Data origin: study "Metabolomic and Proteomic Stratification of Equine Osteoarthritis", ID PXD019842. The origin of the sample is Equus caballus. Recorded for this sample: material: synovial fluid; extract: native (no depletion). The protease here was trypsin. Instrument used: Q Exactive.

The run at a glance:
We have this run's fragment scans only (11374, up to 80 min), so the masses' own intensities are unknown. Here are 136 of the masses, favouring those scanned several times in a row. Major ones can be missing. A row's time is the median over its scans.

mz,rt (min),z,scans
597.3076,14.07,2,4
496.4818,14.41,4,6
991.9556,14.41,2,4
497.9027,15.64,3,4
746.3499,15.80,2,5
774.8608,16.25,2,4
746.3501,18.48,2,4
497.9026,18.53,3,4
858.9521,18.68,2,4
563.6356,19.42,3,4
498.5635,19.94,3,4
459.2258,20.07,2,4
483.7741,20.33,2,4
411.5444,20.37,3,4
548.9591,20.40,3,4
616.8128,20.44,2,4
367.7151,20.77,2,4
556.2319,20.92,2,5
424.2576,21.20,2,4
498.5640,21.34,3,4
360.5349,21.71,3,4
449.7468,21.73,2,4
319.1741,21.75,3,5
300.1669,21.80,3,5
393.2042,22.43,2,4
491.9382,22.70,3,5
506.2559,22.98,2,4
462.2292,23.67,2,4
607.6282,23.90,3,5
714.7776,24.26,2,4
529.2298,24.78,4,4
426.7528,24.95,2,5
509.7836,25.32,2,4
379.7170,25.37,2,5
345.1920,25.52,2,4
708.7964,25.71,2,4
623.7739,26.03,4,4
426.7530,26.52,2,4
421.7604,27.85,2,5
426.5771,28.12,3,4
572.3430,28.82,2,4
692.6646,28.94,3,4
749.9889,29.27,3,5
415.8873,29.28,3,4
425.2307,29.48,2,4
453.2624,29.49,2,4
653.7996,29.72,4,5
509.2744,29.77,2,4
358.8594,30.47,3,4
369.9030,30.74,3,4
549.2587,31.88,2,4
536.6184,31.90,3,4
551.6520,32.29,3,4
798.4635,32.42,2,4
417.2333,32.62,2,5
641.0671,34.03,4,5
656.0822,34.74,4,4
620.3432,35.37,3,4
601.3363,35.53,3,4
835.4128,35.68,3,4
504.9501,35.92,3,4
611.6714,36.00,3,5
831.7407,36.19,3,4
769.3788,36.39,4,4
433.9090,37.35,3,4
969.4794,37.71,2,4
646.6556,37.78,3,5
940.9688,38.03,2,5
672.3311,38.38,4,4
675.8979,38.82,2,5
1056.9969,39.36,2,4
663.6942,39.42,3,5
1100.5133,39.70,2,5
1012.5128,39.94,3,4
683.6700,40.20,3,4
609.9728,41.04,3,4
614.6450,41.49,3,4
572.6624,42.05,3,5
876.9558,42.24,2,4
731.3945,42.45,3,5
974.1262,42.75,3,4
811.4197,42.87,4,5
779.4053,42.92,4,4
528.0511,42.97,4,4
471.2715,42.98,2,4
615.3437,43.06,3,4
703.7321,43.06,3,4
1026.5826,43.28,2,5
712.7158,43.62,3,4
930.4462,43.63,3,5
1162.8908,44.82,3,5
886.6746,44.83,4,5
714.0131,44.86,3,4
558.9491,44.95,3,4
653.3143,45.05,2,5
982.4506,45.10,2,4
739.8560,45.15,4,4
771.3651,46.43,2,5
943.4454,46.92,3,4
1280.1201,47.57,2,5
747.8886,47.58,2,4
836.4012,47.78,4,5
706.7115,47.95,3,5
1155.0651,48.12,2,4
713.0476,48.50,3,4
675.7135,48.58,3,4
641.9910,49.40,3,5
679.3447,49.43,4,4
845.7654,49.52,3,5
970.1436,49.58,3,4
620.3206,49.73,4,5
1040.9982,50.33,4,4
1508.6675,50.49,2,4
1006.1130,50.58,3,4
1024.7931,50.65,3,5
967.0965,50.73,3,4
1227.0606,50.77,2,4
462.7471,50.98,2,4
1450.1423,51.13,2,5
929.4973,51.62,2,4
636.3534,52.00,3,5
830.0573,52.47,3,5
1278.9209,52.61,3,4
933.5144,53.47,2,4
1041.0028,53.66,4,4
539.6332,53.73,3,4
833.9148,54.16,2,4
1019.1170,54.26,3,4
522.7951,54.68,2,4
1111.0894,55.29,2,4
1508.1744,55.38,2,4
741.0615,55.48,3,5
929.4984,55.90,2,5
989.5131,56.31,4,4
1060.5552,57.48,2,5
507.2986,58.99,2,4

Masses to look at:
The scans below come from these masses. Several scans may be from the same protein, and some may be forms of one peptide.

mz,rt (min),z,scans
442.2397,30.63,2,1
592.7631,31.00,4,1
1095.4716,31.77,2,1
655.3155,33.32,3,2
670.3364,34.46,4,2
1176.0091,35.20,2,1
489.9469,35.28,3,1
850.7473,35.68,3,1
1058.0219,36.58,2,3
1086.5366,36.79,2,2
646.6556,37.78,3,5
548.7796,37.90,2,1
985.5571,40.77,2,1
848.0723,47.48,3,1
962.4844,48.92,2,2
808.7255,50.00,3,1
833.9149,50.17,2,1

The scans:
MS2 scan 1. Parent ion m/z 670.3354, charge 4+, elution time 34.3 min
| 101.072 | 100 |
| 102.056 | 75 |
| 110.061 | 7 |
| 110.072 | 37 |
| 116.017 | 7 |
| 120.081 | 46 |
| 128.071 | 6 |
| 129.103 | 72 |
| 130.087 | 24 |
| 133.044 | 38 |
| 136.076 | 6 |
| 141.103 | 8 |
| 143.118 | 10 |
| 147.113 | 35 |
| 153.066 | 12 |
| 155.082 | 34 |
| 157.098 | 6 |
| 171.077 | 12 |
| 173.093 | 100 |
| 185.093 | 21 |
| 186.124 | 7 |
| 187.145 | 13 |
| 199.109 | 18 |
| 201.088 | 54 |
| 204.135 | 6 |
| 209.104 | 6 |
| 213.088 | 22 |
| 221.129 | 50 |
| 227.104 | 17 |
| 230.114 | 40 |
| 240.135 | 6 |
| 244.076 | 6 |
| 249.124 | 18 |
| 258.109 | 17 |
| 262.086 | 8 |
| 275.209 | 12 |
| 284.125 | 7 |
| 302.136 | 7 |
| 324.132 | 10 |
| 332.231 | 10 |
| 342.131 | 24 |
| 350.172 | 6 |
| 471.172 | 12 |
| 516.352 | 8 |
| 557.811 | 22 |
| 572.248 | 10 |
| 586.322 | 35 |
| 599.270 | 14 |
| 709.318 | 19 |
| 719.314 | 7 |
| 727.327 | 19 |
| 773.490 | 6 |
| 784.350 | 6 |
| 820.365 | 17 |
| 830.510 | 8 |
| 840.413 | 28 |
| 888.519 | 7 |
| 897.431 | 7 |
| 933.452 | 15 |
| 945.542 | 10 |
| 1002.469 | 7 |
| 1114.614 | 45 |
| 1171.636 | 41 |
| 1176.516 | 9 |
Candidate: AETFTFH(+57.02)ADIC(+57.02)TLPEDEKQIKK [very low]; alternatively AETFTFHADIC(+57.02)TLPE(+57.02)DEKQIKK [very low]; alternatively AETFTFHADIC(+57.02)TLPEDEK(+57.02)QIKK [very low]
Too few site-determining ions to place the modification firmly.
From: Albumin (ALB, P35747), if the peptide is right
Labelled peaks for the leading candidate:
| 101.072 | 100 | immonium Q
| 102.056 | 75 | immonium E
| 110.061 | 7 | ?
| 110.072 | 37 | immonium H
| 116.017 | 7 | ?
| 120.081 | 46 | immonium F
| 128.071 | 6 | ?
| 129.103 | 72 | y(1)-18
| 130.087 | 24 | y(1)-17
| 133.044 | 38 | immonium C(cam)
| 136.076 | 6 | ?
| 141.103 | 8 | ?
| 143.118 | 10 | ?
| 147.113 | 35 | y(1)
| 153.066 | 12 | ?
| 155.082 | 34 | ?
| 157.098 | 6 | ?
| 171.077 | 12 | ?
| 173.093 | 100 | a(2)
| 185.093 | 21 | ?
| 186.124 | 7 | ?
| 187.145 | 13 | ?
| 199.109 | 18 | ?
| 201.088 | 54 | b(2)
| 204.135 | 6 | ?
| 209.104 | 6 | ?
| 213.088 | 22 | ?
| 221.129 | 50 | ?
| 227.104 | 17 | ?
| 230.114 | 40 | ?
| 240.135 | 6 | ?
| 244.076 | 6 | ?
| 249.124 | 18 | ?
| 258.109 | 17 | ?
| 262.086 | 8 | ?
| 275.209 | 12 | y(2)
| 284.125 | 7 | b(3)-18
| 302.136 | 7 | b(3)
| 324.132 | 10 | ?
| 332.231 | 10 | ?
| 342.131 | 24 | internal PED
| 350.172 | 6 | internal TFT
| 471.172 | 12 | internal PEDE
| 516.352 | 8 | y(4)
| 557.811 | 22 | y(9)^2
| 572.248 | 10 | ?
| 586.322 | 35 | ?
| 599.270 | 14 | internal PEDEK
| 709.318 | 19 | ?
| 719.314 | 7 | ?
| 727.327 | 19 | internal PEDEKQ
| 773.490 | 6 | y(6)
| 784.350 | 6 | ?
| 820.365 | 17 | ?
| 830.510 | 8 | ?
| 840.413 | 28 | ?
| 888.519 | 7 | y(7)
| 897.431 | 7 | ?
| 933.452 | 15 | ?
| 945.542 | 10 | ?
| 1002.469 | 7 | ?
| 1114.614 | 45 | y(9)
| 1171.636 | 41 | ?
| 1176.516 | 9 | ?

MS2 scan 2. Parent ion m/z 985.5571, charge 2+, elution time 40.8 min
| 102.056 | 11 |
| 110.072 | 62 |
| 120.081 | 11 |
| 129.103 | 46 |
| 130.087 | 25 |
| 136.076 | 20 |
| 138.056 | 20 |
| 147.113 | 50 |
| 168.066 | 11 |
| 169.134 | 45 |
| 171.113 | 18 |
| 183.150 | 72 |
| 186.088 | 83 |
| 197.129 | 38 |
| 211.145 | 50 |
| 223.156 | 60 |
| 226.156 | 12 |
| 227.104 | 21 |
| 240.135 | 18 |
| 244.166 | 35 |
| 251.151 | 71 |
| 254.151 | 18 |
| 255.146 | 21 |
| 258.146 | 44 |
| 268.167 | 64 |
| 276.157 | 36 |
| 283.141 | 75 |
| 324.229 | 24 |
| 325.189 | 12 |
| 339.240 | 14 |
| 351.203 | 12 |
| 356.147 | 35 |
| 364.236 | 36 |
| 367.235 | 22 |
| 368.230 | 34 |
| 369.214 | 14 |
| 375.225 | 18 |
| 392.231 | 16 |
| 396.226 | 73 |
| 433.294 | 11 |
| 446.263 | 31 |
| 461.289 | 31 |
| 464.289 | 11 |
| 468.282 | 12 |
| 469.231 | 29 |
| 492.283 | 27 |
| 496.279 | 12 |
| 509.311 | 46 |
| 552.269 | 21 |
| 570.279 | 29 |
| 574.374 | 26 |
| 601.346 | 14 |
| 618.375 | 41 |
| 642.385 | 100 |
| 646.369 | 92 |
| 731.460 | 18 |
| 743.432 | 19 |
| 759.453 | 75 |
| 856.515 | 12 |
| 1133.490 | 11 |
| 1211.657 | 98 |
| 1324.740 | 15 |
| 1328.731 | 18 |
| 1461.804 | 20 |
Candidate: ANPILHIPEELTPVAVEK [high]
From: Carboxylic ester hydrolase (LOC100050685, A0A9L0SFT5)
Labelled peaks:
| 102.056 | 11 | immonium E
| 110.072 | 62 | immonium H
| 120.081 | 11 | ?
| 129.103 | 46 | y(1)-18
| 130.087 | 25 | y(1)-17
| 136.076 | 20 | ?
| 138.056 | 20 | ?
| 147.113 | 50 | y(1)
| 168.066 | 11 | ?
| 169.134 | 45 | internal PV-28
| 171.113 | 18 | internal VA
| 183.150 | 72 | internal PI-28
| 186.088 | 83 | b(2)
| 197.129 | 38 | internal PV
| 211.145 | 50 | internal PI
| 223.156 | 60 | internal LH-28
| 226.156 | 12 | ?
| 227.104 | 21 | internal PE
| 240.135 | 18 | ?
| 244.166 | 35 | ?
| 251.151 | 71 | internal LH
| 254.151 | 18 | ?
| 255.146 | 21 | a(3)
| 258.146 | 44 | y(2)-18
| 268.167 | 64 | internal PVA
| 276.157 | 36 | y(2)
| 283.141 | 75 | b(3)
| 324.229 | 24 | internal PIL
| 325.189 | 12 | internal NPI
| 339.240 | 14 | ?
| 351.203 | 12 | ?
| 356.147 | 35 | internal PEE
| 364.236 | 36 | internal ILH
| 367.235 | 22 | internal PVAV
| 368.230 | 34 | a(4)
| 369.214 | 14 | internal TPVA
| 375.225 | 18 | y(3)
| 392.231 | 16 | ?
| 396.226 | 73 | b(4)
| 433.294 | 11 | ?
| 446.263 | 31 | y(4)
| 461.289 | 31 | internal PILH
| 464.289 | 11 | ?
| 468.282 | 12 | ?
| 469.231 | 29 | internal IPEE
| 492.283 | 27 | b(5)-17
| 496.279 | 12 | internal PVAVE
| 509.311 | 46 | b(5)
| 552.269 | 21 | ?
| 570.279 | 29 | internal PEELT
| 574.374 | 26 | internal PILHI
| 601.346 | 14 | ?
| 618.375 | 41 | a(6)
| 642.385 | 100 | y(6)
| 646.369 | 92 | b(6)
| 731.460 | 18 | a(7)
| 743.432 | 19 | y(7)
| 759.453 | 75 | b(7)
| 856.515 | 12 | b(8)
| 1133.490 | 11 | ?
| 1211.657 | 98 | y(11)
| 1324.740 | 15 | y(12)
| 1328.731 | 18 | b(12)
| 1461.804 | 20 | y(13)

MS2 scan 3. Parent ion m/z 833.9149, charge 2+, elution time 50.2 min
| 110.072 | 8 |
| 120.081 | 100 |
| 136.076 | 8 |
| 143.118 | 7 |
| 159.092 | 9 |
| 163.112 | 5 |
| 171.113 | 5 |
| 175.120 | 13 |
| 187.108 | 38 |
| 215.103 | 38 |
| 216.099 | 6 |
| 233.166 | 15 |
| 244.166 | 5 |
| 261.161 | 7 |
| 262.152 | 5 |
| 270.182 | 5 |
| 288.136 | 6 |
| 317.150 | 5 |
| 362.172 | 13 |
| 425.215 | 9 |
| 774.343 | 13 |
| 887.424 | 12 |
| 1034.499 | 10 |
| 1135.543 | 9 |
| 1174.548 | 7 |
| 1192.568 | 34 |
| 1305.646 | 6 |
Candidate: DVFLGTFLYE(+57.02)YSR [medium]
From: Albumin (ALB, P35747), if the peptide is right
Labelled peaks:
| 110.072 | 8 | ?
| 120.081 | 100 | immonium F
| 136.076 | 8 | immonium Y
| 143.118 | 7 | internal LG-28
| 159.092 | 9 | ?
| 163.112 | 5 | ?
| 171.113 | 5 | internal LG
| 175.120 | 13 | y(1)
| 187.108 | 38 | a(2)
| 215.103 | 38 | b(2)
| 216.099 | 6 | ?
| 233.166 | 15 | internal FL-28
| 244.166 | 5 | ?
| 261.161 | 7 | internal FL
| 262.152 | 5 | y(2)
| 270.182 | 5 | ?
| 288.136 | 6 | ?
| 317.150 | 5 | ?
| 362.172 | 13 | b(3)
| 425.215 | 9 | y(3)
| 774.343 | 13 | y(5)
| 887.424 | 12 | y(6)
| 1034.499 | 10 | y(7)
| 1135.543 | 9 | y(8)
| 1174.548 | 7 | y(9)-18
| 1192.568 | 34 | y(9)
| 1305.646 | 6 | y(10)

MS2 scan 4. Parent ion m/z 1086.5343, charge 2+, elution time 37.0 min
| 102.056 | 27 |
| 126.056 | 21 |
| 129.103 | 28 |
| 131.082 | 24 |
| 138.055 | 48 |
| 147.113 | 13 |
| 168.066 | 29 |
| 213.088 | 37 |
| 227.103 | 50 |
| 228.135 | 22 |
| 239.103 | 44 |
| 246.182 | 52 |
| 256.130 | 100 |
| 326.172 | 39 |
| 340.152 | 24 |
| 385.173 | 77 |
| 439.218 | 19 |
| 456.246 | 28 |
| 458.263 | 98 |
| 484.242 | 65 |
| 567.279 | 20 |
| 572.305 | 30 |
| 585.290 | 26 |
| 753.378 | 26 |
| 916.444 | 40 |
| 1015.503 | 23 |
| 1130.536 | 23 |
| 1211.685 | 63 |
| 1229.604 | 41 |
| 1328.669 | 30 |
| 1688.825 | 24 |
Candidate: (+57.02)-TPEVTC(+57.02)VVVDVSQENPDVK [medium]
From: Immunoglobulin heavy constant mu (IGHM, A0A3Q2I9S7), if the peptide is right
Labelled peaks:
| 102.056 | 27 | immonium E
| 126.056 | 21 | ?
| 129.103 | 28 | y(1)-18
| 131.082 | 24 | a(1)
| 138.055 | 48 | ?
| 147.113 | 13 | y(1)
| 168.066 | 29 | ?
| 213.088 | 37 | internal PD
| 227.103 | 50 | internal PE
| 228.135 | 22 | a(2)
| 239.103 | 44 | ?
| 246.182 | 52 | y(2)
| 256.130 | 100 | b(2)
| 326.172 | 39 | internal PEV
| 340.152 | 24 | ?
| 385.173 | 77 | b(3)
| 439.218 | 19 | ?
| 456.246 | 28 | a(4)
| 458.263 | 98 | y(4)
| 484.242 | 65 | b(4)
| 567.279 | 20 | b(5)-18
| 572.305 | 30 | y(5)
| 585.290 | 26 | b(5)
| 753.378 | 26 | ?
| 916.444 | 40 | y(8)
| 1015.503 | 23 | y(9)
| 1130.536 | 23 | y(10)
| 1211.685 | 63 | ?
| 1229.604 | 41 | y(11)
| 1328.669 | 30 | y(12)
| 1688.825 | 24 | y(15)

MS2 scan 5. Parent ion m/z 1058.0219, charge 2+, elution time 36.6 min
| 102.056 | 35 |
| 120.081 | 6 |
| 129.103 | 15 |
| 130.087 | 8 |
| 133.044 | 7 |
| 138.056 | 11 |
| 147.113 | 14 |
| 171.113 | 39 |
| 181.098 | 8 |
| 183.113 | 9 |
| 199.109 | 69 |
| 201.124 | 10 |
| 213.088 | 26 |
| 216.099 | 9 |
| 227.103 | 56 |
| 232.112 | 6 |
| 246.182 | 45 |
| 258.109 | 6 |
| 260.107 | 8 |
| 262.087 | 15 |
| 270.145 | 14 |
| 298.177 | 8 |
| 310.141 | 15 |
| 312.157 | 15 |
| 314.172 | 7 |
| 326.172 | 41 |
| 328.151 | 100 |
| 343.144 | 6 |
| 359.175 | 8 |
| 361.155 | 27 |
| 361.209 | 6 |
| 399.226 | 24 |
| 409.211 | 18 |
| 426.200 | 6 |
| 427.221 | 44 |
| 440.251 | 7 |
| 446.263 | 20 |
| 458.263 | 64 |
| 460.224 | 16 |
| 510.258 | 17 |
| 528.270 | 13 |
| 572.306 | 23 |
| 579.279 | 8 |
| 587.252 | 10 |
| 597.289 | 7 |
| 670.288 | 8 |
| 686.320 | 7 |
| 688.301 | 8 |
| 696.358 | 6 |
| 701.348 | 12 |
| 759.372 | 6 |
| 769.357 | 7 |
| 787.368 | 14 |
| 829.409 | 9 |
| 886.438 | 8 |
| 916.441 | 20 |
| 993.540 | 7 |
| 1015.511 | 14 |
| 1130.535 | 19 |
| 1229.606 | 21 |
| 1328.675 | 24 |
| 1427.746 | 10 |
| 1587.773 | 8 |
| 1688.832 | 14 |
Candidate: TPEVTC(+57.02)VVVDVSQENPDVK [high]
From: Immunoglobulin heavy constant mu (IGHM, A0A3Q2I9S7)
Labelled peaks:
| 102.056 | 35 | immonium E
| 120.081 | 6 | ?
| 129.103 | 15 | y(1)-18
| 130.087 | 8 | y(1)-17
| 133.044 | 7 | immonium C(cam)
| 138.056 | 11 | ?
| 147.113 | 14 | y(1)
| 171.113 | 39 | a(2)
| 181.098 | 8 | b(2)-18
| 183.113 | 9 | internal VT-18
| 199.109 | 69 | b(2)
| 201.124 | 10 | internal VT
| 213.088 | 26 | internal PD
| 216.099 | 9 | internal SQ
| 227.103 | 56 | internal PE
| 232.112 | 6 | internal C(+57.02)V-28
| 246.182 | 45 | y(2)
| 258.109 | 6 | internal QE
| 260.107 | 8 | internal C(+57.02)V
| 262.087 | 15 | internal TC(+57.02)
| 270.145 | 14 | ?
| 298.177 | 8 | ?
| 310.141 | 15 | b(3)-18
| 312.157 | 15 | internal PDV
| 314.172 | 7 | internal VVD
| 326.172 | 41 | internal PEV
| 328.151 | 100 | b(3)
| 343.144 | 6 | internal VTC(+57.02)-18
| 359.175 | 8 | internal C(+57.02)VV
| 361.155 | 27 | internal VTC(+57.02)
| 361.209 | 6 | y(3)
| 399.226 | 24 | a(4)
| 409.211 | 18 | b(4)-18
| 426.200 | 6 | internal NPDV
| 427.221 | 44 | b(4)
| 440.251 | 7 | y(4)-18
| 446.263 | 20 | ?
| 458.263 | 64 | y(4)
| 460.224 | 16 | internal VTC(+57.02)V
| 510.258 | 17 | b(5)-18
| 528.270 | 13 | b(5)
| 572.306 | 23 | y(5)
| 579.279 | 8 | ?
| 587.252 | 10 | internal PEVTC(+57.02)
| 597.289 | 7 | ?
| 670.288 | 8 | b(6)-18
| 686.320 | 7 | internal PEVTC(+57.02)V
| 688.301 | 8 | b(6)
| 696.358 | 6 | ?
| 701.348 | 12 | y(6)
| 759.372 | 6 | a(7)
| 769.357 | 7 | b(7)-18
| 787.368 | 14 | b(7)
| 829.409 | 9 | y(7)
| 886.438 | 8 | b(8)
| 916.441 | 20 | y(8)
| 993.540 | 7 | ?
| 1015.511 | 14 | y(9)
| 1130.535 | 19 | y(10)
| 1229.606 | 21 | y(11)
| 1328.675 | 24 | y(12)
| 1427.746 | 10 | y(13)
| 1587.773 | 8 | y(14)
| 1688.832 | 14 | y(15)

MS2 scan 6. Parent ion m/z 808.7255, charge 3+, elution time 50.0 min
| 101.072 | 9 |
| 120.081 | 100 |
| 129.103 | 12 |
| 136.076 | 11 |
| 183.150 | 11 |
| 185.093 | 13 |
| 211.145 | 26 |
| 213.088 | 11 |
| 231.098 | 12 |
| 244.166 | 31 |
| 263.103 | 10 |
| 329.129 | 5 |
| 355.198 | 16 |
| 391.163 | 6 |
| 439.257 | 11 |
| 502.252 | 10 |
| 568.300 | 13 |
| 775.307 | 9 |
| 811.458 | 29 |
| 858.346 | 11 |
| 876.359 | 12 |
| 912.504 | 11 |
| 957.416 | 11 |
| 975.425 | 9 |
Candidate: DPPAC(+57.02)YATVFDQFTPLVEEPK [fairly high]
From: a variant or close relative of Albumin (ALB, P35747)
Labelled peaks:
| 101.072 | 9 | immonium Q
| 120.081 | 100 | immonium F
| 129.103 | 12 | y(1)-18
| 136.076 | 11 | immonium Y
| 183.150 | 11 | internal PL-28
| 185.093 | 13 | a(2)
| 211.145 | 26 | internal PL
| 213.088 | 11 | b(2)
| 231.098 | 12 | ?
| 244.166 | 31 | y(2)
| 263.103 | 10 | internal FD
| 329.129 | 5 | internal PAC(+57.02)
| 355.198 | 16 | y(3)-18
| 391.163 | 6 | internal FDQ
| 439.257 | 11 | internal PLVE
| 502.252 | 10 | y(4)
| 568.300 | 13 | internal PLVEE
| 775.307 | 9 | b(7)
| 811.458 | 29 | y(7)
| 858.346 | 11 | b(8)-18
| 876.359 | 12 | b(8)
| 912.504 | 11 | y(8)
| 957.416 | 11 | b(9)-18
| 975.425 | 9 | b(9)

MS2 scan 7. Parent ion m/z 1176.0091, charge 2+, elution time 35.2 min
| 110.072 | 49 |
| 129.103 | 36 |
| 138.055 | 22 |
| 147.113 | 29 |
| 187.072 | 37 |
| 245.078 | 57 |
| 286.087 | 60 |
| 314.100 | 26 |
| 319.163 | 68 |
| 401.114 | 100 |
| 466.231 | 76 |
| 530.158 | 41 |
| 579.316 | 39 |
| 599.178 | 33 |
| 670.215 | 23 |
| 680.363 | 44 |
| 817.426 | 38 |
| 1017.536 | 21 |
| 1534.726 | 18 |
Candidate: C(+39.99)AADESAENC(+57.02)DKSLHTLFGDK [medium]
From: Albumin (ALB, P35747), if the peptide is right
Labelled peaks:
| 110.072 | 49 | immonium H
| 129.103 | 36 | y(1)-18
| 138.055 | 22 | ?
| 147.113 | 29 | y(1)
| 187.072 | 37 | internal AD
| 245.078 | 57 | internal DE
| 286.087 | 60 | b(3)
| 314.100 | 26 | ?
| 319.163 | 68 | y(3)
| 401.114 | 100 | b(4)
| 466.231 | 76 | y(4)
| 530.158 | 41 | b(5)
| 579.316 | 39 | y(5)
| 599.178 | 33 | b(6)-18
| 670.215 | 23 | b(7)-18
| 680.363 | 44 | y(6)
| 817.426 | 38 | y(7)
| 1017.536 | 21 | y(9)
| 1534.726 | 18 | y(13)

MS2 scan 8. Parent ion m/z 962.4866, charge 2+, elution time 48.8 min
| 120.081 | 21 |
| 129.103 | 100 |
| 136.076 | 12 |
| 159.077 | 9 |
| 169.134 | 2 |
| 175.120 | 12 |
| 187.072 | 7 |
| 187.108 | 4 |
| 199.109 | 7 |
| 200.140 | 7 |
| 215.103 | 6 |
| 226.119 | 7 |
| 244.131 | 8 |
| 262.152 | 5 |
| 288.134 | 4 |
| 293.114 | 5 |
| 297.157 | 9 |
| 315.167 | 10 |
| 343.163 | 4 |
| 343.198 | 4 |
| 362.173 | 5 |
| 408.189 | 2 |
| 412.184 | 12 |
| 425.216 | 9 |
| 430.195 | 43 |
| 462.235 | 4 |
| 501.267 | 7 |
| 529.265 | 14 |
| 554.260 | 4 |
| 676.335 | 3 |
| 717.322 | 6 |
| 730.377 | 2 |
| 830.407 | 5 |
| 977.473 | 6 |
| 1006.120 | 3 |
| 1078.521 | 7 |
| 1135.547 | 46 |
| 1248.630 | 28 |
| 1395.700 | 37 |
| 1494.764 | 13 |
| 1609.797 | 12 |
Candidate: DAKDVFLGTFLYEYSR [high]
From: Albumin (ALB, P35747)
Labelled peaks:
| 120.081 | 21 | immonium F
| 129.103 | 100 | ?
| 136.076 | 12 | immonium Y
| 159.077 | 9 | a(2)
| 169.134 | 2 | ?
| 175.120 | 12 | y(1)
| 187.072 | 7 | b(2)
| 187.108 | 4 | internal DV-28
| 199.109 | 7 | ?
| 200.140 | 7 | internal AK
| 215.103 | 6 | internal DV
| 226.119 | 7 | ?
| 244.131 | 8 | internal KD
| 262.152 | 5 | y(2)
| 288.134 | 4 | ?
| 293.114 | 5 | internal YE
| 297.157 | 9 | b(3)-18
| 315.167 | 10 | b(3)
| 343.163 | 4 | ?
| 343.198 | 4 | internal KDV
| 362.173 | 5 | internal DVF
| 408.189 | 2 | y(3)-17
| 412.184 | 12 | b(4)-18
| 425.216 | 9 | y(3)
| 430.195 | 43 | b(4)
| 462.235 | 4 | ?
| 501.267 | 7 | a(5)
| 529.265 | 14 | b(5)
| 554.260 | 4 | y(4)
| 676.335 | 3 | b(6)
| 717.322 | 6 | y(5)
| 730.377 | 2 | ?
| 830.407 | 5 | y(6)
| 977.473 | 6 | y(7)
| 1006.120 | 3 | ?
| 1078.521 | 7 | y(8)
| 1135.547 | 46 | y(9)
| 1248.630 | 28 | y(10)
| 1395.700 | 37 | y(11)
| 1494.764 | 13 | y(12)
| 1609.797 | 12 | y(13)

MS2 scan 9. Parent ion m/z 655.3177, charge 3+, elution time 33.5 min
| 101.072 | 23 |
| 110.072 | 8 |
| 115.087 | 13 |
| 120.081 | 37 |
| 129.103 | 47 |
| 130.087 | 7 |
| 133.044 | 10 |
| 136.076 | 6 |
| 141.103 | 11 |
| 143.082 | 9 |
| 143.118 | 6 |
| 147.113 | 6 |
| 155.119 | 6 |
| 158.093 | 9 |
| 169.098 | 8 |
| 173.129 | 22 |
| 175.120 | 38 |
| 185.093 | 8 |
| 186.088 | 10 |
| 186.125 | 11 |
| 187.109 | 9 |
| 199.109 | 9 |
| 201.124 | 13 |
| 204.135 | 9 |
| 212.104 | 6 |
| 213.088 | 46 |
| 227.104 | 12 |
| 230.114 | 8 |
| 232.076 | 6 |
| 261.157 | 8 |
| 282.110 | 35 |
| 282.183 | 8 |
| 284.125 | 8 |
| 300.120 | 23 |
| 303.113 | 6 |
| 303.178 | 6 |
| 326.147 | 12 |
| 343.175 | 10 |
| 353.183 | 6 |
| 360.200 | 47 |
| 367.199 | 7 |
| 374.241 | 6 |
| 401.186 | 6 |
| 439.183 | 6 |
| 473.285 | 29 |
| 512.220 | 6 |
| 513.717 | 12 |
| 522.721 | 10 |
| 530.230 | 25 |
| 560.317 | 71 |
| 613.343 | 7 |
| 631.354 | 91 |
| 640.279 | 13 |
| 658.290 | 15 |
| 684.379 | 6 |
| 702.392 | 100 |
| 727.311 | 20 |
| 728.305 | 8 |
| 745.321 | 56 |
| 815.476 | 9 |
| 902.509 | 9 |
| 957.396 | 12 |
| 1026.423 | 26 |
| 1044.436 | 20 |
Candidate: GDVMMTQSPDSLAASLGQR [high]
From: Ig-like domain-containing protein (A0A9L0T8T8)
Labelled peaks:
| 101.072 | 23 | immonium Q
| 110.072 | 8 | ?
| 115.087 | 13 | ?
| 120.081 | 37 | ?
| 129.103 | 47 | ?
| 130.087 | 7 | ?
| 133.044 | 10 | ?
| 136.076 | 6 | ?
| 141.103 | 11 | ?
| 143.082 | 9 | ?
| 143.118 | 6 | ?
| 147.113 | 6 | ?
| 155.119 | 6 | ?
| 158.093 | 9 | y(1)-17
| 169.098 | 8 | ?
| 173.129 | 22 | ?
| 175.120 | 38 | y(1)
| 185.093 | 8 | ?
| 186.088 | 10 | ?
| 186.125 | 11 | ?
| 187.109 | 9 | ?
| 199.109 | 9 | ?
| 201.124 | 13 | ?
| 204.135 | 9 | ?
| 212.104 | 6 | internal AAS-18
| 213.088 | 46 | ?
| 227.104 | 12 | ?
| 230.114 | 8 | internal AAS
| 232.076 | 6 | ?
| 261.157 | 8 | ?
| 282.110 | 35 | internal SPD-18
| 282.183 | 8 | ?
| 284.125 | 8 | ?
| 300.120 | 23 | internal SPD
| 303.113 | 6 | ?
| 303.178 | 6 | y(2)
| 326.147 | 12 | ?
| 343.175 | 10 | y(3)-17
| 353.183 | 6 | ?
| 360.200 | 47 | y(3)
| 367.199 | 7 | ?
| 374.241 | 6 | ?
| 401.186 | 6 | ?
| 439.183 | 6 | ?
| 473.285 | 29 | y(4)
| 512.220 | 6 | ?
| 513.717 | 12 | ?
| 522.721 | 10 | ?
| 530.230 | 25 | ?
| 560.317 | 71 | y(5)
| 613.343 | 7 | y(6)-18
| 631.354 | 91 | y(6)
| 640.279 | 13 | ?
| 658.290 | 15 | ?
| 684.379 | 6 | y(7)-18
| 702.392 | 100 | y(7)
| 727.311 | 20 | ?
| 728.305 | 8 | ?
| 745.321 | 56 | ?
| 815.476 | 9 | y(8)
| 902.509 | 9 | y(9)
| 957.396 | 12 | ?
| 1026.423 | 26 | ?
| 1044.436 | 20 | ?

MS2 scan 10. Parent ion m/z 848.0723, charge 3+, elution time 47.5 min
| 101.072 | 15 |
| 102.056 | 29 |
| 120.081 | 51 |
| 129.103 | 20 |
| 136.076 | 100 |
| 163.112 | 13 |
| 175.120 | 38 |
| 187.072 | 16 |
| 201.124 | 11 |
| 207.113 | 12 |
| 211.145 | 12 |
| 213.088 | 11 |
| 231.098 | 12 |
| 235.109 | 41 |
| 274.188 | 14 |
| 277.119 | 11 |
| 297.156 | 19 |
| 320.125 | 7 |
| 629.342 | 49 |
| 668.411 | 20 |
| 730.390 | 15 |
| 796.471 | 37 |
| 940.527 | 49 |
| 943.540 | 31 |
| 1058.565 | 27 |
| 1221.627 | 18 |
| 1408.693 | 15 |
Candidate: KNC(+57.02)DLFEEVGEYDFQN(-17.03)ALIVR [very low]
From: Albumin (ALB, P35747), if the peptide is right
Labelled peaks:
| 101.072 | 15 | immonium Q
| 102.056 | 29 | immonium E
| 120.081 | 51 | immonium F
| 129.103 | 20 | ?
| 136.076 | 100 | immonium Y
| 163.112 | 13 | ?
| 175.120 | 38 | y(1)
| 187.072 | 16 | internal GE
| 201.124 | 11 | ?
| 207.113 | 12 | ?
| 211.145 | 12 | ?
| 213.088 | 11 | ?
| 231.098 | 12 | ?
| 235.109 | 41 | ?
| 274.188 | 14 | y(2)
| 277.119 | 11 | internal FE
| 297.156 | 19 | ?
| 320.125 | 7 | ?
| 629.342 | 49 | ?
| 668.411 | 20 | y(6)
| 730.390 | 15 | ?
| 796.471 | 37 | y(7)
| 940.527 | 49 | ?
| 943.540 | 31 | y(8)
| 1058.565 | 27 | y(9)
| 1221.627 | 18 | y(10)
| 1408.693 | 15 | ?

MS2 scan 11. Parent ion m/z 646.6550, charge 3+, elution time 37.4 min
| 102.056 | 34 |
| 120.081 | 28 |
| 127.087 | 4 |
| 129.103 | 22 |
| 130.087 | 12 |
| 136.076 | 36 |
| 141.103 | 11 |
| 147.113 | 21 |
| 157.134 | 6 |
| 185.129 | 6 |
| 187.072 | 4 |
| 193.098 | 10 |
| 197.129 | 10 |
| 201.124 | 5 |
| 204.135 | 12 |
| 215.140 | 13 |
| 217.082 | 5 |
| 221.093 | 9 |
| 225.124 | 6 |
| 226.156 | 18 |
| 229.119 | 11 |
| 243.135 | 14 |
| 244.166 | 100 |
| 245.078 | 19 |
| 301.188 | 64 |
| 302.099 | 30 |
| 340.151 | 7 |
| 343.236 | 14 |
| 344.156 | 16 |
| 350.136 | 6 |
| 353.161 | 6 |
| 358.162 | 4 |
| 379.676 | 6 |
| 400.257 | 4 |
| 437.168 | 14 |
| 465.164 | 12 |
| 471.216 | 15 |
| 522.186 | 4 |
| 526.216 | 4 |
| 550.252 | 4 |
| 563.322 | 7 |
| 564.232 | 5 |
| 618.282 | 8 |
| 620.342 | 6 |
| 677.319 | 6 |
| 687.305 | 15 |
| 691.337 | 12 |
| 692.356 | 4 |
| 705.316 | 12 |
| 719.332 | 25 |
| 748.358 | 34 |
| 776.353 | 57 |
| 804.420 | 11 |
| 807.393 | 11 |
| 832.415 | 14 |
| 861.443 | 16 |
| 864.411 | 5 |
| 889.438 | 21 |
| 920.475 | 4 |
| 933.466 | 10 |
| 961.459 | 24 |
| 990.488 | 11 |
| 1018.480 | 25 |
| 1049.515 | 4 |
Candidate: (+57.02)-RPC(+57.02)FSALELDEGYVPK [medium]
From: Albumin (ALB, P35747), if the peptide is right
Labelled peaks:
| 102.056 | 34 | immonium E
| 120.081 | 28 | immonium F
| 127.087 | 4 | ?
| 129.103 | 22 | y(1)-18
| 130.087 | 12 | y(1)-17
| 136.076 | 36 | immonium Y
| 141.103 | 11 | ?
| 147.113 | 21 | y(1)
| 157.134 | 6 | internal AL-28
| 185.129 | 6 | internal AL
| 187.072 | 4 | internal EG
| 193.098 | 10 | internal GY-28
| 197.129 | 10 | internal VP
| 201.124 | 5 | internal LD-28
| 204.135 | 12 | ?
| 215.140 | 13 | internal LE-28
| 217.082 | 5 | internal DE-28
| 221.093 | 9 | internal GY
| 225.124 | 6 | internal LE-18
| 226.156 | 18 | y(2)-18
| 229.119 | 11 | internal LD
| 243.135 | 14 | internal LE
| 244.166 | 100 | y(2)
| 245.078 | 19 | internal DE
| 301.188 | 64 | ?
| 302.099 | 30 | internal DEG
| 340.151 | 7 | internal ELD-18
| 343.236 | 14 | y(3)
| 344.156 | 16 | b(5)-18^2
| 350.136 | 6 | internal EGY
| 353.161 | 6 | b(5)^2
| 358.162 | 4 | internal ELD
| 379.676 | 6 | b(6)-18^2
| 400.257 | 4 | ?
| 437.168 | 14 | ?
| 465.164 | 12 | internal DEGY
| 471.216 | 15 | b(3)
| 522.186 | 4 | ?
| 526.216 | 4 | ?
| 550.252 | 4 | ?
| 563.322 | 7 | y(5)
| 564.232 | 5 | ?
| 618.282 | 8 | b(4)
| 620.342 | 6 | ?
| 677.319 | 6 | a(5)
| 687.305 | 15 | b(5)-18
| 691.337 | 12 | ?
| 692.356 | 4 | ?
| 705.316 | 12 | b(5)
| 719.332 | 25 | ?
| 748.358 | 34 | a(6)
| 776.353 | 57 | b(6)
| 804.420 | 11 | ?
| 807.393 | 11 | y(7)
| 832.415 | 14 | ?
| 861.443 | 16 | a(7)
| 864.411 | 5 | ?
| 889.438 | 21 | b(7)
| 920.475 | 4 | y(8)
| 933.466 | 10 | ?
| 961.459 | 24 | ?
| 990.488 | 11 | a(8)
| 1018.480 | 25 | b(8)
| 1049.515 | 4 | y(9)

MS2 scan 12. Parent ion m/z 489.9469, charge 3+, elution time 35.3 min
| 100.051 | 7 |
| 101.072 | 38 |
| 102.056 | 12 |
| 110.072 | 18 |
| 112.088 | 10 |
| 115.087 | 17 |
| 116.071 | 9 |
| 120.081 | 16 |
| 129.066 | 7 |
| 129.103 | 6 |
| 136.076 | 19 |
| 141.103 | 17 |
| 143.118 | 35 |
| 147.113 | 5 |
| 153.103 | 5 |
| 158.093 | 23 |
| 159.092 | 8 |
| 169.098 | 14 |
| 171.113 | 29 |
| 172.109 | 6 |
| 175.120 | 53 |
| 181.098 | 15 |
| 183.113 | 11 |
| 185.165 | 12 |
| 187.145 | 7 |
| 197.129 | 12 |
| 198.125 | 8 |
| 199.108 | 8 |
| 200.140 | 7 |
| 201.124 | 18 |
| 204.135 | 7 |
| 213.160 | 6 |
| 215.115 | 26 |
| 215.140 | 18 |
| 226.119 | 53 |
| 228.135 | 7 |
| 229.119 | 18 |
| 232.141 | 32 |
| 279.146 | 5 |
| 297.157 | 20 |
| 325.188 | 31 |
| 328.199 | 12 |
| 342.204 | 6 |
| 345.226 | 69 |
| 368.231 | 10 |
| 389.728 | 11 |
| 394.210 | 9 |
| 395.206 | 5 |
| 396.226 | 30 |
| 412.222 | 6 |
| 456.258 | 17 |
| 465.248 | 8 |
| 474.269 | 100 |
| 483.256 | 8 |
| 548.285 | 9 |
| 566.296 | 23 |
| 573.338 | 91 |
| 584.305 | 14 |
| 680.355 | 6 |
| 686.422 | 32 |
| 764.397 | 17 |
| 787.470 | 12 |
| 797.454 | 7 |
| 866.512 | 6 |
Candidate: APQVSTPTLVEIGR [high]
From: Albumin (ALB, P35747)
Labelled peaks:
| 100.051 | 7 | ?
| 101.072 | 38 | immonium Q
| 102.056 | 12 | immonium E
| 110.072 | 18 | ?
| 112.088 | 10 | immonium R-17
| 115.087 | 17 | ?
| 116.071 | 9 | ?
| 120.081 | 16 | ?
| 129.066 | 7 | ?
| 129.103 | 6 | ?
| 136.076 | 19 | ?
| 141.103 | 17 | a(2)
| 143.118 | 35 | internal IG-28
| 147.113 | 5 | ?
| 153.103 | 5 | ?
| 158.093 | 23 | y(1)-17
| 159.092 | 8 | ?
| 169.098 | 14 | b(2)
| 171.113 | 29 | internal IG
| 172.109 | 6 | ?
| 175.120 | 53 | y(1)
| 181.098 | 15 | internal TP-18
| 183.113 | 11 | ?
| 185.165 | 12 | internal LV-28
| 187.145 | 7 | internal TL-28
| 197.129 | 12 | internal TL-18
| 198.125 | 8 | internal PQ-28
| 199.108 | 8 | internal TP
| 200.140 | 7 | internal QV-28
| 201.124 | 18 | internal VE-28
| 204.135 | 7 | ?
| 213.160 | 6 | internal LV
| 215.115 | 26 | y(2)-17
| 215.140 | 18 | internal TL
| 226.119 | 53 | internal PQ
| 228.135 | 7 | internal QV
| 229.119 | 18 | internal VE
| 232.141 | 32 | y(2)
| 279.146 | 5 | b(3)-18
| 297.157 | 20 | b(3)
| 325.188 | 31 | internal PQV
| 328.199 | 12 | y(3)-17
| 342.204 | 6 | internal LVE
| 345.226 | 69 | y(3)
| 368.231 | 10 | a(4)
| 389.728 | 11 | ?
| 394.210 | 9 | ?
| 395.206 | 5 | ?
| 396.226 | 30 | b(4)
| 412.222 | 6 | internal PQVS
| 456.258 | 17 | y(4)-18
| 465.248 | 8 | b(5)-18
| 474.269 | 100 | y(4)
| 483.256 | 8 | b(5)
| 548.285 | 9 | ?
| 566.296 | 23 | b(6)-18
| 573.338 | 91 | y(5)
| 584.305 | 14 | b(6)
| 680.355 | 6 | ?
| 686.422 | 32 | y(6)
| 764.397 | 17 | b(8)-18
| 787.470 | 12 | y(7)
| 797.454 | 7 | ?
| 866.512 | 6 | y(8)-18

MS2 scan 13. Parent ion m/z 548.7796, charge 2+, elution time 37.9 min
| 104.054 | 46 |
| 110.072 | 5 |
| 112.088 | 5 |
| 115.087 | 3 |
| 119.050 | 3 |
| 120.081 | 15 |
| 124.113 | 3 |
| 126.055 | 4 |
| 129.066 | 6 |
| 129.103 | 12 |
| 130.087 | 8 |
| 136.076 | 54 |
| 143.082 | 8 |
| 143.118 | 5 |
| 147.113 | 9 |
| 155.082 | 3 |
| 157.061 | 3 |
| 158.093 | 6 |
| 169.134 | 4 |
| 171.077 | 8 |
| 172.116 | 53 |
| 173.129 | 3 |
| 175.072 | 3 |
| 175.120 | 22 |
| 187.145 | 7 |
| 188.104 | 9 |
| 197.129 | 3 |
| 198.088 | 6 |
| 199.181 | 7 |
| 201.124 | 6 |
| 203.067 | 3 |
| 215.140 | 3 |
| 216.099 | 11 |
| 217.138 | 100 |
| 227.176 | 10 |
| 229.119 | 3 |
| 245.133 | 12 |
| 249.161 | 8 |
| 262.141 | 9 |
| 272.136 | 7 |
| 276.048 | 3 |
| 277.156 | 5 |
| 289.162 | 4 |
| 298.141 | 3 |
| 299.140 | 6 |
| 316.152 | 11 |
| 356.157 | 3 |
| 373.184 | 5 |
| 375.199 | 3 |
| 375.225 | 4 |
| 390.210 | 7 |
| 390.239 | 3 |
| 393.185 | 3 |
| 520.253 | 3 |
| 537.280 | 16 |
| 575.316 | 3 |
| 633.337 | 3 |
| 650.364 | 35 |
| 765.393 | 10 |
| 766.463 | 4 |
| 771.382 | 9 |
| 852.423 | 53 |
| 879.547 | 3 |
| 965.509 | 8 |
Candidate: MLSDLFTNR [high]
From: Carboxylic ester hydrolase (LOC100050685, A0A9L0SFT5)
Labelled peaks:
| 104.054 | 46 | immonium M
| 110.072 | 5 | ?
| 112.088 | 5 | immonium R-17
| 115.087 | 3 | ?
| 119.050 | 3 | ?
| 120.081 | 15 | immonium F
| 124.113 | 3 | ?
| 126.055 | 4 | ?
| 129.066 | 6 | ?
| 129.103 | 12 | ?
| 130.087 | 8 | ?
| 136.076 | 54 | ?
| 143.082 | 8 | ?
| 143.118 | 5 | ?
| 147.113 | 9 | ?
| 155.082 | 3 | ?
| 157.061 | 3 | ?
| 158.093 | 6 | y(1)-17
| 169.134 | 4 | ?
| 171.077 | 8 | ?
| 172.116 | 53 | ?
| 173.129 | 3 | internal LS-28
| 175.072 | 3 | internal SD-28
| 175.120 | 22 | y(1)
| 187.145 | 7 | ?
| 188.104 | 9 | internal TN-28
| 197.129 | 3 | ?
| 198.088 | 6 | internal TN-18
| 199.181 | 7 | ?
| 201.124 | 6 | internal LS
| 203.067 | 3 | internal SD
| 215.140 | 3 | ?
| 216.099 | 11 | internal TN
| 217.138 | 100 | a(2)
| 227.176 | 10 | ?
| 229.119 | 3 | internal DL
| 245.133 | 12 | b(2)
| 249.161 | 8 | ?
| 262.141 | 9 | ?
| 272.136 | 7 | y(2)-17
| 276.048 | 3 | ?
| 277.156 | 5 | ?
| 289.162 | 4 | y(2)
| 298.141 | 3 | internal LSD-18
| 299.140 | 6 | ?
| 316.152 | 11 | internal LSD
| 356.157 | 3 | ?
| 373.184 | 5 | y(3)-17
| 375.199 | 3 | ?
| 375.225 | 4 | ?
| 390.210 | 7 | y(3)
| 390.239 | 3 | ?
| 393.185 | 3 | ?
| 520.253 | 3 | y(4)-17
| 537.280 | 16 | y(4)
| 575.316 | 3 | ?
| 633.337 | 3 | y(5)-17
| 650.364 | 35 | y(5)
| 765.393 | 10 | y(6)
| 766.463 | 4 | ?
| 771.382 | 9 | ?
| 852.423 | 53 | y(7)
| 879.547 | 3 | ?
| 965.509 | 8 | y(8)

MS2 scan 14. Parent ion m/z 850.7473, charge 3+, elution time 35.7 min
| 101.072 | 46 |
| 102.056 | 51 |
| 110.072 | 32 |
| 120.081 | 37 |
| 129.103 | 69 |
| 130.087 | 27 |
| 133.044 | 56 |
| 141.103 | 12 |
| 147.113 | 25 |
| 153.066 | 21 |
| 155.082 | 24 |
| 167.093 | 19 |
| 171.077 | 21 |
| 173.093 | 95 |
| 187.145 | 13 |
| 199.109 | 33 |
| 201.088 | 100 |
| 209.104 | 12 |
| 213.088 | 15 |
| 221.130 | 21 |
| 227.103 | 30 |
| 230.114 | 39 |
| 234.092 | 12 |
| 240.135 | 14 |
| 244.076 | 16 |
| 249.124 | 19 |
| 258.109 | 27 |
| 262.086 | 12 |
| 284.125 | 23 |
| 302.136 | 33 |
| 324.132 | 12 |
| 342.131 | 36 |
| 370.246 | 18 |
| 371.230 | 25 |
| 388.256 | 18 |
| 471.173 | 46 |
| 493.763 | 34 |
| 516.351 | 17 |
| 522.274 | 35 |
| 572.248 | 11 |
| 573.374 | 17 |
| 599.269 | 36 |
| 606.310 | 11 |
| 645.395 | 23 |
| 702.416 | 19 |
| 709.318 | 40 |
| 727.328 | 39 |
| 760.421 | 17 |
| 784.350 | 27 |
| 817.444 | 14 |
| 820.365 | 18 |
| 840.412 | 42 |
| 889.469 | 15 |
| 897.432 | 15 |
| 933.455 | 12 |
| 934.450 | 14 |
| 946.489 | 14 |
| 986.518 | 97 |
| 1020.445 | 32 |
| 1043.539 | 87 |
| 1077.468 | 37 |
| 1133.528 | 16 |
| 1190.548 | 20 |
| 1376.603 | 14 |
Candidate: AETFTFHADIC(+57.02)TLPEDEK(+57.02)QIK [very low]; alternatively AETFTFHADIC(+57.02)TLPEDE(+57.02)KQIK [very low]; alternatively AETFTFHADIC(+57.02)TLPE(+57.02)DEKQIK [very low]; alternatively AETFTFHADIC(+57.02)TLPED(+57.02)EKQIK [very low]
Too few site-determining ions to place the modification firmly.
From: Albumin (ALB, P35747), if the peptide is right
Labelled peaks for the leading candidate:
| 101.072 | 46 | immonium Q
| 102.056 | 51 | immonium E
| 110.072 | 32 | immonium H
| 120.081 | 37 | immonium F
| 129.103 | 69 | y(1)-18
| 130.087 | 27 | y(1)-17
| 133.044 | 56 | immonium C(cam)
| 141.103 | 12 | ?
| 147.113 | 25 | y(1)
| 153.066 | 21 | ?
| 155.082 | 24 | ?
| 167.093 | 19 | ?
| 171.077 | 21 | ?
| 173.093 | 95 | a(2)
| 187.145 | 13 | ?
| 199.109 | 33 | ?
| 201.088 | 100 | b(2)
| 209.104 | 12 | ?
| 213.088 | 15 | ?
| 221.130 | 21 | ?
| 227.103 | 30 | ?
| 230.114 | 39 | ?
| 234.092 | 12 | ?
| 240.135 | 14 | ?
| 244.076 | 16 | ?
| 249.124 | 19 | ?
| 258.109 | 27 | ?
| 262.086 | 12 | ?
| 284.125 | 23 | b(3)-18
| 302.136 | 33 | b(3)
| 324.132 | 12 | internal HAD
| 342.131 | 36 | internal PED
| 370.246 | 18 | y(3)-18
| 371.230 | 25 | y(3)-17
| 388.256 | 18 | y(3)
| 471.173 | 46 | internal PEDE
| 493.763 | 34 | ?
| 516.351 | 17 | ?
| 522.274 | 35 | y(8)^2
| 572.248 | 11 | ?
| 573.374 | 17 | y(4)
| 599.269 | 36 | ?
| 606.310 | 11 | ?
| 645.395 | 23 | ?
| 702.416 | 19 | y(5)
| 709.318 | 40 | ?
| 727.328 | 39 | ?
| 760.421 | 17 | ?
| 784.350 | 27 | internal PEDEK(+57.02)Q
| 817.444 | 14 | y(6)
| 820.365 | 18 | ?
| 840.412 | 42 | ?
| 889.469 | 15 | ?
| 897.432 | 15 | ?
| 933.455 | 12 | ?
| 934.450 | 14 | ?
| 946.489 | 14 | y(7)
| 986.518 | 97 | ?
| 1020.445 | 32 | b(9)
| 1043.539 | 87 | y(8)
| 1077.468 | 37 | ?
| 1133.528 | 16 | b(10)
| 1190.548 | 20 | ?
| 1376.603 | 14 | b(12)-18

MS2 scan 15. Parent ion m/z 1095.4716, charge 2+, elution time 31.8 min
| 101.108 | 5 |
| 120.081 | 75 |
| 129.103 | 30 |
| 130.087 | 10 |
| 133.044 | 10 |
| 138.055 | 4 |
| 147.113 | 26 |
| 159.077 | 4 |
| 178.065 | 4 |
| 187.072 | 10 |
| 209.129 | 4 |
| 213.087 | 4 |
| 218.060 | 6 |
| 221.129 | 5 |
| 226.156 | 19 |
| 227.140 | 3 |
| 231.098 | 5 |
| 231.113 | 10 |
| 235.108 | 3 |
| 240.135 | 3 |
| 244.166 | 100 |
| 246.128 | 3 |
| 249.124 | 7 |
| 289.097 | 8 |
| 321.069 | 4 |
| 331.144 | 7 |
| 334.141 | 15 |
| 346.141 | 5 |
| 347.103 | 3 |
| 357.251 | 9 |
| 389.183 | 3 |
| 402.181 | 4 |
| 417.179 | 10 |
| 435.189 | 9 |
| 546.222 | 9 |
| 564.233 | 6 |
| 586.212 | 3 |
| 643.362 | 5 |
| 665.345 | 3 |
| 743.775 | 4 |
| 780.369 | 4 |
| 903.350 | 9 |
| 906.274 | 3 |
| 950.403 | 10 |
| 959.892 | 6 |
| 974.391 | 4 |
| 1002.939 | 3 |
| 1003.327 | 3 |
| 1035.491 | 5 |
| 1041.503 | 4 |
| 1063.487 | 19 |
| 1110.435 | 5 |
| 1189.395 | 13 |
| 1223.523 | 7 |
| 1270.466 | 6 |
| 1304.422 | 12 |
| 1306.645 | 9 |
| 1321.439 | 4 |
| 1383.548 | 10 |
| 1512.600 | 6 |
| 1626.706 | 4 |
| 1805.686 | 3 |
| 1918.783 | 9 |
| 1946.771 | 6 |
Candidate: ADFTEC(+57.02)C(+57.02)PADDKAGC(+57.02)LIPK + a sodium ion in place of a proton (+21.982 Da) (site open) [fairly high]
From: a variant or close relative of Albumin (ALB, P35747)
Labelled peaks:
| 101.108 | 5 | immonium K
| 120.081 | 75 | immonium F
| 129.103 | 30 | y(1)-18
| 130.087 | 10 | y(1)-17
| 133.044 | 10 | immonium C(cam)
| 138.055 | 4 | ?
| 147.113 | 26 | y(1)
| 159.077 | 4 | a(2)
| 178.065 | 4 | ?
| 187.072 | 10 | b(2)
| 209.129 | 4 | ?
| 213.087 | 4 | ?
| 218.060 | 6 | internal GC(+57.02)
| 221.129 | 5 | internal FT-28
| 226.156 | 19 | y(2)-18
| 227.140 | 3 | y(2)-17
| 231.098 | 5 | ?
| 231.113 | 10 | internal FT-18
| 235.108 | 3 | ?
| 240.135 | 3 | ?
| 244.166 | 100 | y(2)
| 246.128 | 3 | ?
| 249.124 | 7 | internal FT
| 289.097 | 8 | internal AGC(+57.02)
| 321.069 | 4 | internal C(+57.02)C(+57.02)
| 331.144 | 7 | internal GC(+57.02)L
| 334.141 | 15 | b(3)
| 346.141 | 5 | ?
| 347.103 | 3 | ?
| 357.251 | 9 | y(3)
| 389.183 | 3 | ?
| 402.181 | 4 | internal AGC(+57.02)L
| 417.179 | 10 | b(4)-18
| 435.189 | 9 | b(4)
| 546.222 | 9 | ?
| 564.233 | 6 | ?
| 586.212 | 3 | b(5)
| 643.362 | 5 | ?
| 665.345 | 3 | ?
| 743.775 | 4 | b(13)-17^2
| 780.369 | 4 | ?
| 903.350 | 9 | ?
| 906.274 | 3 | b(7)
| 950.403 | 10 | ?
| 959.892 | 6 | ?
| 974.391 | 4 | ?
| 1002.939 | 3 | ?
| 1003.327 | 3 | b(8)
| 1035.491 | 5 | ?
| 1041.503 | 4 | ?
| 1063.487 | 19 | ?
| 1110.435 | 5 | ?
| 1189.395 | 13 | b(10)
| 1223.523 | 7 | ?
| 1270.466 | 6 | ?
| 1304.422 | 12 | b(11)
| 1306.645 | 9 | ?
| 1321.439 | 4 | ?
| 1383.548 | 10 | ?
| 1512.600 | 6 | ?
| 1626.706 | 4 | ?
| 1805.686 | 3 | ?
| 1918.783 | 9 | a(17)
| 1946.771 | 6 | b(17)

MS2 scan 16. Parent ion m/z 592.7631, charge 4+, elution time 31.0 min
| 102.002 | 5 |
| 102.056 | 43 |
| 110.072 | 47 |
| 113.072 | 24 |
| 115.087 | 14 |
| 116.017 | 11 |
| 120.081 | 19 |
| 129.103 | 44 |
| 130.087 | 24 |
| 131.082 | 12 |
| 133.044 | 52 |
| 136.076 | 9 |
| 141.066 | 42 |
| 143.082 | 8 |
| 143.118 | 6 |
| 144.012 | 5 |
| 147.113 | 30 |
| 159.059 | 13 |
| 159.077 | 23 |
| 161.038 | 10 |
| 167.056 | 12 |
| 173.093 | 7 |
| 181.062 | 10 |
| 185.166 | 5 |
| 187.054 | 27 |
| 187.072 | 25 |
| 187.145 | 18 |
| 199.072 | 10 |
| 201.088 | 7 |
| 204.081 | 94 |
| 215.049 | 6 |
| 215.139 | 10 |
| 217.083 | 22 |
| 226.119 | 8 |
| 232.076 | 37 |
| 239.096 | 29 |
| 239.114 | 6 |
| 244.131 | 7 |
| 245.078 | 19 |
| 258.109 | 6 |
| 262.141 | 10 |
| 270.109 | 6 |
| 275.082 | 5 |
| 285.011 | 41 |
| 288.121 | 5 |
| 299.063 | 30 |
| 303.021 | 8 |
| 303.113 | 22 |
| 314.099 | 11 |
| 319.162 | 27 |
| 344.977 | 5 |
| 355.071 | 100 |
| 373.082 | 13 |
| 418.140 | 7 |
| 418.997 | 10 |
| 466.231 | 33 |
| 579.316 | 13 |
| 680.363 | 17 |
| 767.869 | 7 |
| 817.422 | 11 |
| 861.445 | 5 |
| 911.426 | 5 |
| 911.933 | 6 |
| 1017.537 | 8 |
Candidate: C(+57.02)AADESAENC(+57.02)DKSLHTLFGDK [high]
From: Albumin (ALB, P35747)
Labelled peaks:
| 102.002 | 5 | ?
| 102.056 | 43 | immonium E
| 110.072 | 47 | immonium H
| 113.072 | 24 | ?
| 115.087 | 14 | ?
| 116.017 | 11 | ?
| 120.081 | 19 | immonium F
| 129.103 | 44 | y(1)-18
| 130.087 | 24 | y(1)-17
| 131.082 | 12 | ?
| 133.044 | 52 | a(1)
| 136.076 | 9 | ?
| 141.066 | 42 | ?
| 143.082 | 8 | ?
| 143.118 | 6 | ?
| 144.012 | 5 | ?
| 147.113 | 30 | y(1)
| 159.059 | 13 | ?
| 159.077 | 23 | ?
| 161.038 | 10 | ?
| 167.056 | 12 | ?
| 173.093 | 7 | ?
| 181.062 | 10 | ?
| 185.166 | 5 | ?
| 187.054 | 27 | ?
| 187.072 | 25 | ?
| 187.145 | 18 | ?
| 199.072 | 10 | ?
| 201.088 | 7 | ?
| 204.081 | 94 | a(2)
| 215.049 | 6 | ?
| 215.139 | 10 | ?
| 217.083 | 22 | ?
| 226.119 | 8 | ?
| 232.076 | 37 | b(2)
| 239.096 | 29 | ?
| 239.114 | 6 | ?
| 244.131 | 7 | y(2)-18
| 245.078 | 19 | ?
| 258.109 | 6 | internal AAD
| 262.141 | 10 | y(2)
| 270.109 | 6 | internal ESA-18
| 275.082 | 5 | ?
| 285.011 | 41 | ?
| 288.121 | 5 | internal ESA
| 299.063 | 30 | ?
| 303.021 | 8 | ?
| 303.113 | 22 | b(3)
| 314.099 | 11 | ?
| 319.162 | 27 | y(3)
| 344.977 | 5 | ?
| 355.071 | 100 | ?
| 373.082 | 13 | ?
| 418.140 | 7 | b(4)
| 418.997 | 10 | ?
| 466.231 | 33 | y(4)
| 579.316 | 13 | y(5)
| 680.363 | 17 | y(6)
| 767.869 | 7 | y(13)^2
| 817.422 | 11 | y(7)
| 861.445 | 5 | ?
| 911.426 | 5 | y(16)^2
| 911.933 | 6 | y(16)^2 isotope
| 1017.537 | 8 | y(9)

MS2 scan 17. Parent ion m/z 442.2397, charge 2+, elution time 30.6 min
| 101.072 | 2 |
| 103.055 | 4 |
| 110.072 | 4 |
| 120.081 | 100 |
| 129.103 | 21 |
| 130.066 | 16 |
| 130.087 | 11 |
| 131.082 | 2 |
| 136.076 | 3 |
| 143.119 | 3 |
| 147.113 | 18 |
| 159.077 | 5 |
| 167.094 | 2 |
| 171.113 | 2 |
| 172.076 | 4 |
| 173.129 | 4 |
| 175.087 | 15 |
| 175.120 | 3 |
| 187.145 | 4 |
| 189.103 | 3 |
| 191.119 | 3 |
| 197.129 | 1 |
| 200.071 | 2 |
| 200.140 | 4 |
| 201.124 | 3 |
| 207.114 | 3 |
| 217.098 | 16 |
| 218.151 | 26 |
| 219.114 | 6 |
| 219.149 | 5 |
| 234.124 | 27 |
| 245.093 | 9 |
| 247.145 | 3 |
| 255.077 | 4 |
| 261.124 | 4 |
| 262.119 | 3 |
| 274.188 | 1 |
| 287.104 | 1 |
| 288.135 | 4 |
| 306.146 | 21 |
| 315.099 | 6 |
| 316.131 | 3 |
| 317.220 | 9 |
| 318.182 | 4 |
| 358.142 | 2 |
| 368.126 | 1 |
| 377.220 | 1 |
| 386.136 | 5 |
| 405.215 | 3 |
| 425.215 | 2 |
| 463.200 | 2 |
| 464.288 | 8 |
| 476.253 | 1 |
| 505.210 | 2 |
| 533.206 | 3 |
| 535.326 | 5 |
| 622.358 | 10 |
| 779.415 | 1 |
Candidate: NFSAFVAK [high]
From: Albumin (ALB, P35747)
Labelled peaks:
| 101.072 | 2 | ?
| 103.055 | 4 | ?
| 110.072 | 4 | ?
| 120.081 | 100 | immonium F
| 129.103 | 21 | y(1)-18
| 130.066 | 16 | ?
| 130.087 | 11 | y(1)-17
| 131.082 | 2 | internal SA-28
| 136.076 | 3 | ?
| 143.119 | 3 | internal VA-28
| 147.113 | 18 | y(1)
| 159.077 | 5 | internal SA
| 167.094 | 2 | ?
| 171.113 | 2 | internal VA
| 172.076 | 4 | ?
| 173.129 | 4 | ?
| 175.087 | 15 | ?
| 175.120 | 3 | ?
| 187.145 | 4 | ?
| 189.103 | 3 | ?
| 191.119 | 3 | internal AF-28
| 197.129 | 1 | ?
| 200.071 | 2 | ?
| 200.140 | 4 | y(2)-18
| 201.124 | 3 | y(2)-17
| 207.114 | 3 | ?
| 217.098 | 16 | ?
| 218.151 | 26 | y(2)
| 219.114 | 6 | internal AF
| 219.149 | 5 | internal FV-28
| 234.124 | 27 | a(2)
| 245.093 | 9 | b(2)-17
| 247.145 | 3 | internal FV
| 255.077 | 4 | ?
| 261.124 | 4 | ?
| 262.119 | 3 | b(2)
| 274.188 | 1 | ?
| 287.104 | 1 | ?
| 288.135 | 4 | internal FSA-18
| 306.146 | 21 | internal FSA
| 315.099 | 6 | ?
| 316.131 | 3 | ?
| 317.220 | 9 | y(3)
| 318.182 | 4 | internal AFV
| 358.142 | 2 | ?
| 368.126 | 1 | ?
| 377.220 | 1 | ?
| 386.136 | 5 | ?
| 405.215 | 3 | internal SAFV
| 425.215 | 2 | ?
| 463.200 | 2 | ?
| 464.288 | 8 | y(4)
| 476.253 | 1 | ?
| 505.210 | 2 | ?
| 533.206 | 3 | ?
| 535.326 | 5 | y(5)
| 622.358 | 10 | y(6)
| 779.415 | 1 | ?

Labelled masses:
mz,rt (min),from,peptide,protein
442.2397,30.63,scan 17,NFSAFVAK,ALB
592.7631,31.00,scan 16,C(+57.02)AADESAENC(+57.02)DKSLHTLFGDK,ALB
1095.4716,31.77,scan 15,"ADFTEC(+57.02)C(+57.02)PADDKAGC(+57.02)LIPK and a sodium ion in place of a proton (+21.982 Da), position not fixed by the fragments",a variant or close relative of ALB
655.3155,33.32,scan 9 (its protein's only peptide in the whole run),GDVMMTQSPDSLAASLGQR,Ig-like domain-containing protein (A0A9L0T8T8) (rests on one peptide)
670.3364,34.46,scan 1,AETFTFH(+57.02)ADIC(+57.02)TLPEDEKQIKK (only a guess),"ALB, if the peptide is right"
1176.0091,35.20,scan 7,C(+39.99)AADESAENC(+57.02)DKSLHTLFGDK (uncertain),"ALB, if the peptide is right"
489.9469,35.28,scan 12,APQVSTPTLVEIGR,ALB
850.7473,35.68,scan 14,AETFTFHADIC(+57.02)TLPEDEK(+57.02)QIK (only a guess),"ALB, if the peptide is right"
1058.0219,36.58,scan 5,TPEVTC(+57.02)VVVDVSQENPDVK,IGHM
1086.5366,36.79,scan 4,(+57.02)-TPEVTC(+57.02)VVVDVSQENPDVK (uncertain),"IGHM, if the peptide is right"
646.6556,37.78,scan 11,(+57.02)-RPC(+57.02)FSALELDEGYVPK (uncertain),"ALB, if the peptide is right"
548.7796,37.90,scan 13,MLSDLFTNR,Carboxylic ester hydrolase (A0A9L0SFT5)
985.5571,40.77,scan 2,ANPILHIPEELTPVAVEK,Carboxylic ester hydrolase (A0A9L0SFT5)
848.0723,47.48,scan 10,KNC(+57.02)DLFEEVGEYDFQN(-17.03)ALIVR (only a guess),"ALB, if the peptide is right"
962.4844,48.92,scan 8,DAKDVFLGTFLYEYSR,ALB
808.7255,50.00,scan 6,DPPAC(+57.02)YATVFDQFTPLVEEPK,a variant or close relative of ALB
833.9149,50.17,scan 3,DVFLGTFLYE(+57.02)YSR (uncertain),"ALB, if the peptide is right"

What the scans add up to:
- Scans 2 and 13: 2 peptides of Carboxylic ester hydrolase (LOC100050685, A0A9L0SFT5). These scans cover residues 97-105 and 371-388 of its 550 residues.
- Scans 6, 8, 12, 15, 16 and 17: 6 peptides of Albumin (ALB, P35747) or of its close relatives. Scans 1, 3, 7, 10, 11 and 14 may belong here too.